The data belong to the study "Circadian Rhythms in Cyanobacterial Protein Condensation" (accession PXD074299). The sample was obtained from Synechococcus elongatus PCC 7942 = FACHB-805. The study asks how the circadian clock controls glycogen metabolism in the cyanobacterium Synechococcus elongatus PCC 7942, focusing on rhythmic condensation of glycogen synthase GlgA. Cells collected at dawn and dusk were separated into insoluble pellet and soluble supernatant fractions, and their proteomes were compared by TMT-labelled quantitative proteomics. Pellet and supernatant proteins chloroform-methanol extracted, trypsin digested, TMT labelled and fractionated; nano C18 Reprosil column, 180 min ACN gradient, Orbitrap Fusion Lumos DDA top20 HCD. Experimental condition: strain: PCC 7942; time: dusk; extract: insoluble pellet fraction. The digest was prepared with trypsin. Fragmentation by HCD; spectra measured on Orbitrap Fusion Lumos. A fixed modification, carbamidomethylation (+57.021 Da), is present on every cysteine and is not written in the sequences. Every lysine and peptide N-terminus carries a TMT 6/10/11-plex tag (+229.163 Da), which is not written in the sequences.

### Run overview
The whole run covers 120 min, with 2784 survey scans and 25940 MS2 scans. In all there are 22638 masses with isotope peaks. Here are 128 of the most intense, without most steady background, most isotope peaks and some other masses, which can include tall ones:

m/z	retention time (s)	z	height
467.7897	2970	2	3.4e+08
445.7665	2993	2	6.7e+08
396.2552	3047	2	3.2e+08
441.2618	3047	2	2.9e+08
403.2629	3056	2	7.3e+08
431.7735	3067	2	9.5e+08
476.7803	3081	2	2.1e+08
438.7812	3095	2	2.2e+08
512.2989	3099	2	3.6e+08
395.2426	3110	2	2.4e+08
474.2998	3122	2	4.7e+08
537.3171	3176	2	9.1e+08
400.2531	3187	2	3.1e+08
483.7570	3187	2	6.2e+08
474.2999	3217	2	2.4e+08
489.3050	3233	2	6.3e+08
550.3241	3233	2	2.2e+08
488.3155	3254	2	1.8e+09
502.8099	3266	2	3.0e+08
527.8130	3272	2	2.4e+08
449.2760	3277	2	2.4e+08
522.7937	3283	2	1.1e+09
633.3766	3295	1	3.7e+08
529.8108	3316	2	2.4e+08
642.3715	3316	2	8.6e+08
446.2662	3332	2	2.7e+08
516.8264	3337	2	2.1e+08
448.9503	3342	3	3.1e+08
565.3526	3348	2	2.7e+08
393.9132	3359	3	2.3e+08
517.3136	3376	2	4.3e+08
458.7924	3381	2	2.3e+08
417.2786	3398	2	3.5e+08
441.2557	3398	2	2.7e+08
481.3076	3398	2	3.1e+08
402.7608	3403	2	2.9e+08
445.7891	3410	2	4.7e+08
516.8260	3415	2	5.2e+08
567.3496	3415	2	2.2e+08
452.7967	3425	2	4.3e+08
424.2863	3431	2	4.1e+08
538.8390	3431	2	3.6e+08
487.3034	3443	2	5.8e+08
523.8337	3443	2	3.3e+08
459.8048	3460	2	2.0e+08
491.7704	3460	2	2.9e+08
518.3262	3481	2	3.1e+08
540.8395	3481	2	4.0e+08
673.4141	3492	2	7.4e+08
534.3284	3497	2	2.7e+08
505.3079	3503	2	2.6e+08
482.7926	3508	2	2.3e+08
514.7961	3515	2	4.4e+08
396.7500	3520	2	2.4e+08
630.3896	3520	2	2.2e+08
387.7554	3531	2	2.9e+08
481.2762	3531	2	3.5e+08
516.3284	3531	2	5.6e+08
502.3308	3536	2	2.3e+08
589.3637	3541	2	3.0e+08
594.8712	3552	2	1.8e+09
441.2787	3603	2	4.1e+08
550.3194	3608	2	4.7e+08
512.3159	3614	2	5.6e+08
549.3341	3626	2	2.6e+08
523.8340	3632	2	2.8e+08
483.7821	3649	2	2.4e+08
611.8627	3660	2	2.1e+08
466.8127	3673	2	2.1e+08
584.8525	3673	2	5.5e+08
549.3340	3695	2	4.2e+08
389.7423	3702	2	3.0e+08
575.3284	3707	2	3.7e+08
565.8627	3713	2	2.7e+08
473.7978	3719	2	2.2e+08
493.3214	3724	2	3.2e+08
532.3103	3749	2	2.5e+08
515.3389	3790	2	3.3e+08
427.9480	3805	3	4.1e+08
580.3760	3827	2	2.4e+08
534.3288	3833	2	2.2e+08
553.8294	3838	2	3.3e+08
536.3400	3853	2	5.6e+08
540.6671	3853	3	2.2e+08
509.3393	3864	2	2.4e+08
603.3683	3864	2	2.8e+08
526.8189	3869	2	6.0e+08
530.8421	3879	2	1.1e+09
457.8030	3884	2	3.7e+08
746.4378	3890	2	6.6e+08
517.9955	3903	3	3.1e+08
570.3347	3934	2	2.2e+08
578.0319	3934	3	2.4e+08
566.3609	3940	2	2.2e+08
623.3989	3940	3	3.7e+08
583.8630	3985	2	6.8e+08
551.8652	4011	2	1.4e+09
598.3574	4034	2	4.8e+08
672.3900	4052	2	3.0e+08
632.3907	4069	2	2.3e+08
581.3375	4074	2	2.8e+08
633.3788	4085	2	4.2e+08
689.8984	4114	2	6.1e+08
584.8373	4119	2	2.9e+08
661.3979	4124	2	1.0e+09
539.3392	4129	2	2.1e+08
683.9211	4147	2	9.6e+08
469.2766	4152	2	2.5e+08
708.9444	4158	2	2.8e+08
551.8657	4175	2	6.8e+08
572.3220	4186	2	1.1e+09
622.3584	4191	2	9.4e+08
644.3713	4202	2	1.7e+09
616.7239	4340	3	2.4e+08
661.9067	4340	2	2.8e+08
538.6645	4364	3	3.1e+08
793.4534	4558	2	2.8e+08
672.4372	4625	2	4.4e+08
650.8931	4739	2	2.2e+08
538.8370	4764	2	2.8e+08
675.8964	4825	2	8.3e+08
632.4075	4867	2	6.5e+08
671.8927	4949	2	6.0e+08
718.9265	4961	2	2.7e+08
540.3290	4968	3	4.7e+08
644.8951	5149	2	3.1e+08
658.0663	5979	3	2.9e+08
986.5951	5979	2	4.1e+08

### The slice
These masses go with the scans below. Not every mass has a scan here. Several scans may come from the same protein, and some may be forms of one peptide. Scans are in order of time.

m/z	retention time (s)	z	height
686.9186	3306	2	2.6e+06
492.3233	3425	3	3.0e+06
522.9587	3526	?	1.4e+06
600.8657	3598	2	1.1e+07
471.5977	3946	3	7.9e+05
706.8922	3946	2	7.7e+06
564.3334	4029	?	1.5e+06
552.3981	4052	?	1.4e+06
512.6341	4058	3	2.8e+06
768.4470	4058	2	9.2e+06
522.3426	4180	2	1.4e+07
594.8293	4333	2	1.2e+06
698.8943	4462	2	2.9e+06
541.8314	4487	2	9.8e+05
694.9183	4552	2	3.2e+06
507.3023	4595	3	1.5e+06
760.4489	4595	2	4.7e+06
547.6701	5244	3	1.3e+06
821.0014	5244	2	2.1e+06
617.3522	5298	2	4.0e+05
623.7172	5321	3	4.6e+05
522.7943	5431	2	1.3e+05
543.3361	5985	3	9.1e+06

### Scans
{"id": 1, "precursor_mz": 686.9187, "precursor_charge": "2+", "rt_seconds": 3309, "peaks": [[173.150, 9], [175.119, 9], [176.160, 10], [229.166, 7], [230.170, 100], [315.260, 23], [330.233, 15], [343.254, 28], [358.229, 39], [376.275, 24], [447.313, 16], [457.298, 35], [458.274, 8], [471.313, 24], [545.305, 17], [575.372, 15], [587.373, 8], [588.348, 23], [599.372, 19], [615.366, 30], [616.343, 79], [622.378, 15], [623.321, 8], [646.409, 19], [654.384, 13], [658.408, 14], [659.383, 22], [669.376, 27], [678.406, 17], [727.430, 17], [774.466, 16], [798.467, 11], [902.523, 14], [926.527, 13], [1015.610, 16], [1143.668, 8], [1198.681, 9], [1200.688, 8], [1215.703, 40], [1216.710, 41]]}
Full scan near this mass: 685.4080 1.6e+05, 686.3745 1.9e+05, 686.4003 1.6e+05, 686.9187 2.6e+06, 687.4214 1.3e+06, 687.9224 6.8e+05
Interpreted peaks:
whole tag 230.170
a1 330.233
b1 358.229
y1 376.275
y2 447.313
b2 471.313
y3 575.372
b3 599.372
y4 646.409
precursor-NH3^2 678.406
b4 727.430
y5 774.466
b5 798.467
y6 902.523
b6 926.527
y7 1015.610
Rank 1: QLQQAQAK (0.99)
From: Zinc protease protein (Synpcc7942_0376, Q31RB1)

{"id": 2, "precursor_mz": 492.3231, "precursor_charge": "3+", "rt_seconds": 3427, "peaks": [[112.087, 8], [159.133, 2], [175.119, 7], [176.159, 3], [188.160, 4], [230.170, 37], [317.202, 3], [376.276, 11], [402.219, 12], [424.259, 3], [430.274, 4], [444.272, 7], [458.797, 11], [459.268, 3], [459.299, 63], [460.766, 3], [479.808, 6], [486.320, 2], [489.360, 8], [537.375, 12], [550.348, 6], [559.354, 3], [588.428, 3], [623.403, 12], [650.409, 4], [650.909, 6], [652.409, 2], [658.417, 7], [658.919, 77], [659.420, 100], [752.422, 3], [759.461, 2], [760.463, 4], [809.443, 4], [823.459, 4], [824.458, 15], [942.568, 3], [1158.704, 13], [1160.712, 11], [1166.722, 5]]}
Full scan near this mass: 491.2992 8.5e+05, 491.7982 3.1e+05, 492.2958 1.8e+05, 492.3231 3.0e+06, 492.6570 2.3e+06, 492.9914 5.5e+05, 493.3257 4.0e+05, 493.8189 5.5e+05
Interpreted peaks:
whole tag 230.170
y1 376.276
b2 402.219
b4^2 444.272
precursor-H2O^3 486.320
y2 489.360
y5^2 537.375
b6^2 550.348
y3 588.428
Rank 1: GDKQVIK (0.90)
From: Small ribosomal subunit protein uS19 (rpsS, Q31L11)

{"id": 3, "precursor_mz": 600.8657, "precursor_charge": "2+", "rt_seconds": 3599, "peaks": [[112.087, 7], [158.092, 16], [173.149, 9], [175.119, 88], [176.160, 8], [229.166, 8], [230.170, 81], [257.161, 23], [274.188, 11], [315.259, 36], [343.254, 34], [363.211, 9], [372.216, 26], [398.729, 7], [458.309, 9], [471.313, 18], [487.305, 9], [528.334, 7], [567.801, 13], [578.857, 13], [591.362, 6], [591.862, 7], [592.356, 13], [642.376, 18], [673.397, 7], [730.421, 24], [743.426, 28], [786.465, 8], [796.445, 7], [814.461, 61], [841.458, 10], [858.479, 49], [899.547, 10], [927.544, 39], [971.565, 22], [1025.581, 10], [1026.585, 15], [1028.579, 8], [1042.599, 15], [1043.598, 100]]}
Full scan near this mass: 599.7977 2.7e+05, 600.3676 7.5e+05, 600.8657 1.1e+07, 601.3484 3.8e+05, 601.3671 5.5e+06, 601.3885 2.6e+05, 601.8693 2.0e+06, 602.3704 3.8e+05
Interpreted peaks:
imm. R-NH3 112.087
y1-NH3 158.092
y1 175.119
whole tag 230.170
y2-NH3 257.161
y2 274.188
a1 315.259
b1 343.254
y4 458.309
b2 471.313
b3 528.334
precursor-H2O^2 591.862
precursor-NH3^2 592.356
b4 642.376
y6 673.397
y7 730.421
b5 743.426
a6 786.465
b6-H2O 796.445
b6 814.461
y8-NH3 841.458
y8 858.479
a7 899.547
b7 927.544
Rank 1: LQGNTAIVR (0.99)
From: UDP-N-acetylglucosamine 1-carboxyvinyltransferase (murA, Q31QC2)

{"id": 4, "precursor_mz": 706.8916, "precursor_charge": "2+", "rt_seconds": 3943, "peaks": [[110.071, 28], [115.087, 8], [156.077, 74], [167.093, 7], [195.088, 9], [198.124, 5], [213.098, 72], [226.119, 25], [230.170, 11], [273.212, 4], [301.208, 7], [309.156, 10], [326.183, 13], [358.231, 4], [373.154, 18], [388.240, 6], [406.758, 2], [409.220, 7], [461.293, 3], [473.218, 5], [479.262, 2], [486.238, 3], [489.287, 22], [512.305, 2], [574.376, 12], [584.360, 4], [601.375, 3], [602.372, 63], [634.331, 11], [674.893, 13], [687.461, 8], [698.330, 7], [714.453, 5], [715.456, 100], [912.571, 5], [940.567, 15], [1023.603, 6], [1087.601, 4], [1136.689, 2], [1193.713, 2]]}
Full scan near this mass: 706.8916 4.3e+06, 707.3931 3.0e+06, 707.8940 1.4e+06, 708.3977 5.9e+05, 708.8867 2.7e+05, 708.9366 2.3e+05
Interpreted peaks:
imm. H 110.071
y1 156.077
y2-H2O 195.088
internal PQ-CO 198.124
y2 213.098
internal PQ 226.119
whole tag 230.170
a1 273.212
b1 301.208
y3 326.183
internal PQM[+15.9949] 373.154
b2 388.240
y4-CH4SO 409.220
a3 461.293
y4 473.218
internal LPQM[+15.9949] 486.238
b3 489.287
a4 574.376
b4-H2O 584.360
b4 602.372
y6-CH4SO 634.331
precursor-CH4SO^2 674.893
a5 687.461
y6 698.330
b5 715.456
a7 912.571
b7 940.567
b8-CH4SO 1023.603
b8 1087.601
b9-CH4SO 1136.689
b10-CH4SO 1193.713
Rank 1: ASTILPQM[+15.9949]IGH (0.99)
From: Small ribosomal subunit protein uS19 (rpsS, Q31L11)

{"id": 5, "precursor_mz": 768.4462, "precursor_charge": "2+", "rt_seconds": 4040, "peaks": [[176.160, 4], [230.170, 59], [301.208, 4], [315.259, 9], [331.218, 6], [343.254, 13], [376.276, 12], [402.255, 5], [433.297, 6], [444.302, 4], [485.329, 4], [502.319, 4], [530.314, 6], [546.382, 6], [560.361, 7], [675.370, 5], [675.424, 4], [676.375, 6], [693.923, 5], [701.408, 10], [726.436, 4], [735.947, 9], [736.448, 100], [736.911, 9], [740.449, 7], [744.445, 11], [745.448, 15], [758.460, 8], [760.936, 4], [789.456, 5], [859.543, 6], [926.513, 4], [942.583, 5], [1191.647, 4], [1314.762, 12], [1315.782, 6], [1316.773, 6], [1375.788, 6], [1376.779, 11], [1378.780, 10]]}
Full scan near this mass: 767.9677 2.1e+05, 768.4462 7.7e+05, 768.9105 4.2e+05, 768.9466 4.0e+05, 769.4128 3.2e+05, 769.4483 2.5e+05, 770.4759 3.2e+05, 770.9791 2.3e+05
Interpreted peaks:
whole tag 230.170
b1 331.218
y1 376.276
b2 402.255
y2 433.297
a3 502.319
b3 530.314
y3 546.382
y4 675.424
b5-CH4SO 726.436
precursor-CH4SO^2 736.448
y6 859.543
b7-CH4SO 926.513
y7-CH4SO 942.583
Rank 1: TAQM[+15.9949]LAELGK (0.90)
From: 4-hydroxy-tetrahydrodipicolinate reductase (dapB, Q31LA3)

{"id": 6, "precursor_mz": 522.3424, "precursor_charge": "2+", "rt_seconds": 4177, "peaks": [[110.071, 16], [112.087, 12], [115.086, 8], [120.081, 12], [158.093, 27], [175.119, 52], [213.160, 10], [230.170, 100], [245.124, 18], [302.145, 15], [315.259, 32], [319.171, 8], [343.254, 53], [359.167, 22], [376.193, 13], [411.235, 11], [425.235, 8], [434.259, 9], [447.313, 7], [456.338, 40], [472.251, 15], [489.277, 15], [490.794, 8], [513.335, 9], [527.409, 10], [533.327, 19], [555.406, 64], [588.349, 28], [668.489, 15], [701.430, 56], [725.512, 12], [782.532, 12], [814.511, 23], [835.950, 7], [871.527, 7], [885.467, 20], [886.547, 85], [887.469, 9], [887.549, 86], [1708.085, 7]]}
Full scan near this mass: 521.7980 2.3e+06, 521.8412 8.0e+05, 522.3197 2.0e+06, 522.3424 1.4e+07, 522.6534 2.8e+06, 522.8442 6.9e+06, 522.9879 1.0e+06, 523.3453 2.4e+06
Interpreted peaks:
imm. R-NH3 112.087
y1-NH3 158.093
y1 175.119
internal LV 213.160
whole tag 230.170
y2-NH3 245.124
y3-NH3 302.145
a1 315.259
y3 319.171
b1 343.254
y4-NH3 359.167
y4 376.193
b2 456.338
y5-NH3 472.251
y5 489.277
precursor-H2O^2 513.335
a3 527.409
b3 555.406
y6 588.349
b4 668.489
y7 701.430
b5 725.512
b6 782.532
Rank 1: ILVIGGSR (0.99)
From: UDP-glucose 4-epimerase (Synpcc7942_1826, Q31M63)

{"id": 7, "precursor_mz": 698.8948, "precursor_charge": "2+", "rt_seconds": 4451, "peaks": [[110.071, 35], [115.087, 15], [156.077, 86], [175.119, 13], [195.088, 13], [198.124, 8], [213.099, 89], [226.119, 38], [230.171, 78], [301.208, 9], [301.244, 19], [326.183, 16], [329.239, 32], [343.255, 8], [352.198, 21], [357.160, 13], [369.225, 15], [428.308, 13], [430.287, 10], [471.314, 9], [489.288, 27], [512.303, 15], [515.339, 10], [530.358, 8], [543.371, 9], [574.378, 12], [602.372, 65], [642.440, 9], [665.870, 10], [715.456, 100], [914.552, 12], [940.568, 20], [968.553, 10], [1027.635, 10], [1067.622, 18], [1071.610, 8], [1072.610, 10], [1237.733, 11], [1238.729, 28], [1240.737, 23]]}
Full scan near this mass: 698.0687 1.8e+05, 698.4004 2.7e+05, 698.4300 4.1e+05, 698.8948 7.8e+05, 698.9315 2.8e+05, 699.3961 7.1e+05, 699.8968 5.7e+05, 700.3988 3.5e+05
Compared with scan 4, the neutral mass is about 15.99 Da lighter. Shared peaks include that scan's b1, b3, b4, b5, b7, y1, y2 and y3. Moved by the same mass: scan 4's b8 to 1071.610.
Interpreted peaks:
imm. H 110.071
y1 156.077
y2-H2O 195.088
internal PQ-CO 198.124
y2 213.099
internal PQ 226.119
whole tag 230.171
b1 301.208
y3 326.183
internal PQM 357.160
b3 489.288
a4 574.378
b4 602.372
b5 715.456
b7 940.568
b8 1071.610
b8 13C 1072.610
Rank 1: ASTILPQMIGH (0.99)
From: Small ribosomal subunit protein uS19 (rpsS, Q31L11)

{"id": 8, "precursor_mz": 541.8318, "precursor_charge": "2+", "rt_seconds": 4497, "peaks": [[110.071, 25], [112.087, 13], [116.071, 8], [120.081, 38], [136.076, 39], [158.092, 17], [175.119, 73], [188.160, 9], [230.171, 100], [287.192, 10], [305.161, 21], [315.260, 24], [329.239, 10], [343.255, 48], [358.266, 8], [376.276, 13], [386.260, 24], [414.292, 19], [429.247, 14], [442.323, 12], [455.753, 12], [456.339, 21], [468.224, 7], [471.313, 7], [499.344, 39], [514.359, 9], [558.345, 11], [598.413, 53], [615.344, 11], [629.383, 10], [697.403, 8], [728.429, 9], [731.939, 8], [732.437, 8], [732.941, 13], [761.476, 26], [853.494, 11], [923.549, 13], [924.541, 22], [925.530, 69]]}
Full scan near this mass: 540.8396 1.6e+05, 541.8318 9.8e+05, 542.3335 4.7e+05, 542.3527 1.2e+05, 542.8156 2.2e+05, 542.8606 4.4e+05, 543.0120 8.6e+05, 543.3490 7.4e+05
Interpreted peaks:
imm. R-NH3 112.087
imm. F 120.081
imm. Y 136.076
y1-NH3 158.092
y1 175.119
whole tag 230.171
b1 287.192
y2-NH3 305.161
a2 358.266
b2 386.260
y3-NH3 468.224
b3 499.344
b4 598.413
y5 697.403
b5 761.476
Rank 1: GVIVYFR (0.99)
From: Elongation factor 4 (lepA, Q31R08)

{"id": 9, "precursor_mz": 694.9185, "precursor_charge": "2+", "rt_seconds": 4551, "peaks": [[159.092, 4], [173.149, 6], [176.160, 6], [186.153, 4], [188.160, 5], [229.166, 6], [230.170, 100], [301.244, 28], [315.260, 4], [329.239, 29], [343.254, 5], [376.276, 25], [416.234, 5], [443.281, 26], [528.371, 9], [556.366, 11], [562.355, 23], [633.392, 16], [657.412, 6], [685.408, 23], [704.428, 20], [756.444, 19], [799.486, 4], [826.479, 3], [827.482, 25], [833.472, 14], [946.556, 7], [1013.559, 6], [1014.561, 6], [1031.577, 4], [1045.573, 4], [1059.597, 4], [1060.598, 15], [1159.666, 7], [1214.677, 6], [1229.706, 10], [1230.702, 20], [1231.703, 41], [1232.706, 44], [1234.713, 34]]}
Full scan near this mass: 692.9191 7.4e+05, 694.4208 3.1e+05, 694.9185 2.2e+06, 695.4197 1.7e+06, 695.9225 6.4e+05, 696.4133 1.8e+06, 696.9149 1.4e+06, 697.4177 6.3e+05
Interpreted peaks:
imm. W 159.092
whole tag 230.170
a1 301.244
b1 329.239
y1 376.276
b2 443.281
a3 528.371
b3 556.366
y2 562.355
y3 633.392
a4 657.412
b4 685.408
y4 704.428
b5 756.444
a6 799.486
b6 827.482
y5 833.472
y6 946.556
b7 1013.559
b7 13C 1014.561
y7 1060.598
Rank 1: VNLEAAWK (0.99)
From: Alpha-mannosidase (Synpcc7942_1703, Q31MI6)

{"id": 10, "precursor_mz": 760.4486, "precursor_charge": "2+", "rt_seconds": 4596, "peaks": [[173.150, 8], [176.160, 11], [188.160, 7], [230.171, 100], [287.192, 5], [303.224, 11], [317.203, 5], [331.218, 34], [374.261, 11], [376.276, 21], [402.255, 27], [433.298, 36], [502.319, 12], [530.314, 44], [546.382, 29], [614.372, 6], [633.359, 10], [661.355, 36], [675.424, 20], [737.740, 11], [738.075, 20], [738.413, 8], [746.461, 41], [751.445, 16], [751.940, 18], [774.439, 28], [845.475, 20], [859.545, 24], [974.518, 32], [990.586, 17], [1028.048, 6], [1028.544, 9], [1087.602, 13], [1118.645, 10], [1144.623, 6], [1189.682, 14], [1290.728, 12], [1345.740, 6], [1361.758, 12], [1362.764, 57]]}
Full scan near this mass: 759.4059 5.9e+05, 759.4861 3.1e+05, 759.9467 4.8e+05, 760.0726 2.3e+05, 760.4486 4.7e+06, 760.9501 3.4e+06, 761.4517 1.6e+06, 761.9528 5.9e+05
Against scan 5, the neutral mass is about 16.00 Da lighter. Recurring here: that scan's b1, b2, b3, y1, y2, y3, y4 and y6.
Interpreted peaks:
whole tag 230.171
a1 303.224
b1 331.218
a2 374.261
y1 376.276
b2 402.255
y2 433.298
a3 502.319
b3 530.314
y3 546.382
a4 633.359
b4 661.355
y4 675.424
y5 746.461
precursor-H2O^2 751.445
precursor-NH3^2 751.940
b5 774.439
b6 845.475
y6 859.545
b7 974.518
y7 990.586
b8 1087.602
y8 1118.645
b9 1144.623
y9 1189.682
Rank 1: TAQMLAELGK (0.99)
From: 4-hydroxy-tetrahydrodipicolinate reductase (dapB, Q31LA3)

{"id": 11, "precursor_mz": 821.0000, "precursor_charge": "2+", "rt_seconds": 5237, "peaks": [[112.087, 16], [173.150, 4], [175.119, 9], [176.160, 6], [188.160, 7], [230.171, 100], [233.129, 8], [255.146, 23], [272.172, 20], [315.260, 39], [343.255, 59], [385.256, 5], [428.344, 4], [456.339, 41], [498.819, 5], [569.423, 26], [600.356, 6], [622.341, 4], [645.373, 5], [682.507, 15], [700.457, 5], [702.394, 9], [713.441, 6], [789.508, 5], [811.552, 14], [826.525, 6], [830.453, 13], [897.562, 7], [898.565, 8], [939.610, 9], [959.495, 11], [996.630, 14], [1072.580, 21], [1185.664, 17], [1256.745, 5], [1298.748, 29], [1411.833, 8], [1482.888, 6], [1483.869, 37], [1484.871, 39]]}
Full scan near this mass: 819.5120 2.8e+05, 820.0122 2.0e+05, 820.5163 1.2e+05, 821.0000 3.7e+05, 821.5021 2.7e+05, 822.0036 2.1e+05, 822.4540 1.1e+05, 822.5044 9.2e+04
Interpreted peaks:
imm. R-NH3 112.087
y1 175.119
whole tag 230.171
y2-NH3 255.146
y2 272.172
a1 315.260
b1 343.255
y3 385.256
a2 428.344
b2 456.339
b3 569.423
y5 645.373
b4 682.507
y6 702.394
b5 811.552
y7 830.453
b6 939.610
y8 959.495
b7 996.630
y9 1072.580
y10 1185.664
b9 1256.745
y11 1298.748
Rank 1: ILILEQGPYLPR (0.99)
From: Dehydrogenase subunit-like protein (Synpcc7942_1572, Q31MW7)

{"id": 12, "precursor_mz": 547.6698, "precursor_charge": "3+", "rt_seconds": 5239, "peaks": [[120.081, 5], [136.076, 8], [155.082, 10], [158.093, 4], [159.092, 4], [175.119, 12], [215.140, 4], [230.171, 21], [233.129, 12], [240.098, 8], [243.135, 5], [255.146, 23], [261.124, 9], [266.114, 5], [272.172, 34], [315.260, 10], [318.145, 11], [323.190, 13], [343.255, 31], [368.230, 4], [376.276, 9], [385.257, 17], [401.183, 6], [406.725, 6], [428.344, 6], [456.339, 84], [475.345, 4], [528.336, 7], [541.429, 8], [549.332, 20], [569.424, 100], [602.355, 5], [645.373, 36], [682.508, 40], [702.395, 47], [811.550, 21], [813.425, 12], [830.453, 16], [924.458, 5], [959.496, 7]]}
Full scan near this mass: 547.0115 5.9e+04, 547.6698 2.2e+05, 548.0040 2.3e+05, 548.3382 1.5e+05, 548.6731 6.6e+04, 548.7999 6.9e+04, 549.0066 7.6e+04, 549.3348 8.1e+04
Same neutral mass as scan 11, at another charge and at about the same time. The peaks in common include scan 11's b5, y1, y2, y3, y5, y6, y7 and y8.
Interpreted peaks:
imm. Y 136.076
internal GP 155.082
y1-NH3 158.093
y1 175.119
internal LE-CO 215.140
whole tag 230.171
internal PY-CO 233.129
internal LE 243.135
y2-NH3 255.146
internal PY 261.124
y2 272.172
a1 315.260
internal GPY 318.145
y5^2 323.190
b1 343.255
y3-NH3 368.230
y3 385.257
a2 428.344
b2 456.339
a3 541.429
b3 569.424
y5 645.373
b4 682.508
y6 702.395
b5 811.550
y7-NH3 813.425
y7 830.453
y8 959.496
Rank 1: ILILEQGPYLPR (0.99)
From: Dehydrogenase subunit-like protein (Synpcc7942_1572, Q31MW7)

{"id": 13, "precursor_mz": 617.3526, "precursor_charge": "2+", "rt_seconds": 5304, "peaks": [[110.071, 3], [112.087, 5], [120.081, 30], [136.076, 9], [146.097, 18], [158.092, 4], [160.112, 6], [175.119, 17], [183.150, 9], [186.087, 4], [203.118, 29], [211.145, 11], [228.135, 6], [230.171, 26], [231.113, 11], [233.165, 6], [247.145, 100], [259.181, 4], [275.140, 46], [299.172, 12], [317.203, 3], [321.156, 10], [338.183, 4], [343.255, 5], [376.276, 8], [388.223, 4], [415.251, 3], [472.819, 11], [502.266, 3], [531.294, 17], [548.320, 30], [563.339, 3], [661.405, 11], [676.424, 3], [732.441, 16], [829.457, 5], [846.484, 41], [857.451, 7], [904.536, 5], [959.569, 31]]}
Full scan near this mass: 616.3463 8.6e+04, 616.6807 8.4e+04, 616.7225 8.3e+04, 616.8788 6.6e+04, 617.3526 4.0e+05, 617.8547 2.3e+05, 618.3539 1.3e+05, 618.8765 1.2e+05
Interpreted peaks: no assignments
Rank 1: no peptide assigned

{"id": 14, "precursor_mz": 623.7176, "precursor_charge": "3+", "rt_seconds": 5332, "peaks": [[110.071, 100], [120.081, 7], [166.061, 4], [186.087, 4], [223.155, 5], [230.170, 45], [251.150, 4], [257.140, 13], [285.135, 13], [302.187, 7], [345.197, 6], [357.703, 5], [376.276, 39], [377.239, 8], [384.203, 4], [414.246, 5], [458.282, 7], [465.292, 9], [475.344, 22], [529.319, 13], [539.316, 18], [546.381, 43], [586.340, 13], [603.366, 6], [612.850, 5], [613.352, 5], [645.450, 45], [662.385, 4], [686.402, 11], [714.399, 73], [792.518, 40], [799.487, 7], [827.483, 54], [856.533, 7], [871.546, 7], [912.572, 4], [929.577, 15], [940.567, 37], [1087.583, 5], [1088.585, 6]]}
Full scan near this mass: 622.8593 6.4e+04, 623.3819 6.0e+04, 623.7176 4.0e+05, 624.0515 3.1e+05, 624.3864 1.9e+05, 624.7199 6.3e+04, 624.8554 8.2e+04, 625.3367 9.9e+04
Interpreted peaks:
imm. H 110.071
imm. F 120.081
internal GQ 186.087
internal IH-CO 223.155
whole tag 230.170
internal IH 251.150
internal HF-CO 257.140
internal HF 285.135
b1 345.197
y1 376.276
internal HFV 384.203
b2 458.282
y6^2 465.292
y2 475.344
b3 529.319
b8^2 539.316
y3 546.381
b4 586.340
b9^2 612.850
b9^2 13C 613.352
y4 645.450
b10^2 662.385
a5 686.402
b5 714.399
y5 792.518
a6 799.487
b6 827.483
a7 912.572
y6 929.577
b7 940.567
Rank 1: DLAGQIIHFVAVK (0.99)
From: Diguanylate cyclase/phosphodiesterase with PAS/PAC sensor(S) (Synpcc7942_1859, Q31M30)

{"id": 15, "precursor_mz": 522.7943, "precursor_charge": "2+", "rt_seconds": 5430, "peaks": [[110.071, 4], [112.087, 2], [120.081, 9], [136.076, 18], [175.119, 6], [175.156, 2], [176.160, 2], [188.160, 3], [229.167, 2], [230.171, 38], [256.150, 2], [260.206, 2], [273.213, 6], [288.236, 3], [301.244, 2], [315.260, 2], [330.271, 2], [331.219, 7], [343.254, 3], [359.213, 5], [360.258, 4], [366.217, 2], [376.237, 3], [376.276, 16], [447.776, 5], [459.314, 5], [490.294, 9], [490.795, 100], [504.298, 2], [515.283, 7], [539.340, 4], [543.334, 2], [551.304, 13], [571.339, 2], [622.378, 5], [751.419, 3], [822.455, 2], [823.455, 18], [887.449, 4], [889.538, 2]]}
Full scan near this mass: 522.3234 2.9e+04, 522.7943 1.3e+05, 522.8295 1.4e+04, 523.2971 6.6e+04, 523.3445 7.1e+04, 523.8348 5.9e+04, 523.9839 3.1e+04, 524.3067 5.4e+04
Interpreted peaks: no assignments
Rank 1: not identified

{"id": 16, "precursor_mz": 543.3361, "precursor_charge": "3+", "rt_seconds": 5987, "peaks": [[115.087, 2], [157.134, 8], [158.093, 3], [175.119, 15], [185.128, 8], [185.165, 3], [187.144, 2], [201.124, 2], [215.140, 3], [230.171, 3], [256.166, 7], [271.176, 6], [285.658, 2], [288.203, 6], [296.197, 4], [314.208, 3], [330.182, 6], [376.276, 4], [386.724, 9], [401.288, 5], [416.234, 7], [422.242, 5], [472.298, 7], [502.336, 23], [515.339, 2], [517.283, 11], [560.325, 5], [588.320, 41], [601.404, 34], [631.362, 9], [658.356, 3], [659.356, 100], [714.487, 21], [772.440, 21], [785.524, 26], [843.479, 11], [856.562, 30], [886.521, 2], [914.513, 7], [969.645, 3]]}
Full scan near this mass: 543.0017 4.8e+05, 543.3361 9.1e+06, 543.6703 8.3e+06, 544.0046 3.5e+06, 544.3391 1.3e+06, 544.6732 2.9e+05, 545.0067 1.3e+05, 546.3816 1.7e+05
Interpreted peaks:
internal AI-CO 157.134
y1-NH3 158.093
y1 175.119
internal AI 185.128
internal TL-CO 187.144
internal VT 201.124
internal TL 215.140
whole tag 230.171
internal AAI 256.166
y2-NH3 271.176
y2 288.203
internal LVT-H2O 296.197
internal LVT 314.208
y3 401.288
b2 416.234
y4 502.336
b3 517.283
a4 560.325
b4 588.320
y5 601.404
a5 631.362
b5 659.356
y6 714.487
b6 772.440
y7 785.524
b7 843.479
y8 856.562
a8 886.521
b8 914.513
y9 969.645
Rank 1: ADTAAIAALVTLLR (0.99)
From: Alpha-mannosidase (Synpcc7942_1703, Q31MI6)

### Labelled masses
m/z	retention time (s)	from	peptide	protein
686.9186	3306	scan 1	QLQQAQAK	Zinc protease protein (Q31RB1)
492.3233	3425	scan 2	GDKQVIK	rpsS
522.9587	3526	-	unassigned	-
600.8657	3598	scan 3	LQGNTAIVR	murA
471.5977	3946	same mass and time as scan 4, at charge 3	ASTILPQM[+15.9949]IGH	rpsS
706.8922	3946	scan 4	ASTILPQM[+15.9949]IGH	rpsS
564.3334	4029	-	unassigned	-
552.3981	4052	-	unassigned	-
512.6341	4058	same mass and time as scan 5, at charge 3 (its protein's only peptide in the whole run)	TAQM[+15.9949]LAELGK	dapB (rests on one peptide)
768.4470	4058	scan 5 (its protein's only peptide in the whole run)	TAQM[+15.9949]LAELGK	dapB (rests on one peptide)
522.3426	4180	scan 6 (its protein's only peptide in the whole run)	ILVIGGSR	UDP-glucose 4-epimerase (Q31M63) (rests on one peptide)
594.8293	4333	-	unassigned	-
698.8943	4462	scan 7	ASTILPQMIGH	rpsS
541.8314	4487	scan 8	GVIVYFR	lepA
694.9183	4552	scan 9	VNLEAAWK	Alpha-mannosidase (Q31MI6)
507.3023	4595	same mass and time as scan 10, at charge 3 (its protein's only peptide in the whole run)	TAQMLAELGK	dapB (rests on one peptide)
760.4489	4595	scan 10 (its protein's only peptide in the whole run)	TAQMLAELGK	dapB (rests on one peptide)
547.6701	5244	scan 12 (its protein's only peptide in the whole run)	ILILEQGPYLPR	Dehydrogenase subunit-like protein (Q31MW7) (rests on one peptide)
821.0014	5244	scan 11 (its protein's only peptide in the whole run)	ILILEQGPYLPR	Dehydrogenase subunit-like protein (Q31MW7) (rests on one peptide)
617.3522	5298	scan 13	unassigned	-
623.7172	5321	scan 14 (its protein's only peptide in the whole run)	DLAGQIIHFVAVK	Diguanylate cyclase/phosphodiesterase with PAS/PAC sensor(S) (Q31M30) (rests on one peptide)
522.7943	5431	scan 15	unassigned	-
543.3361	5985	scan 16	ADTAAIAALVTLLR	Alpha-mannosidase (Q31MI6)

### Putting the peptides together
- Scans 2, 4 and 7: 2 peptides of Small ribosomal subunit protein uS19 (rpsS, Q31L11). These scans cover residues 26-32 and 37-47 of its 91 residues.
- Scans 9 and 16: 2 peptides of Alpha-mannosidase (Synpcc7942_1703, Q31MI6). These scans cover residues 13-26 and 546-553 of its 1025 residues.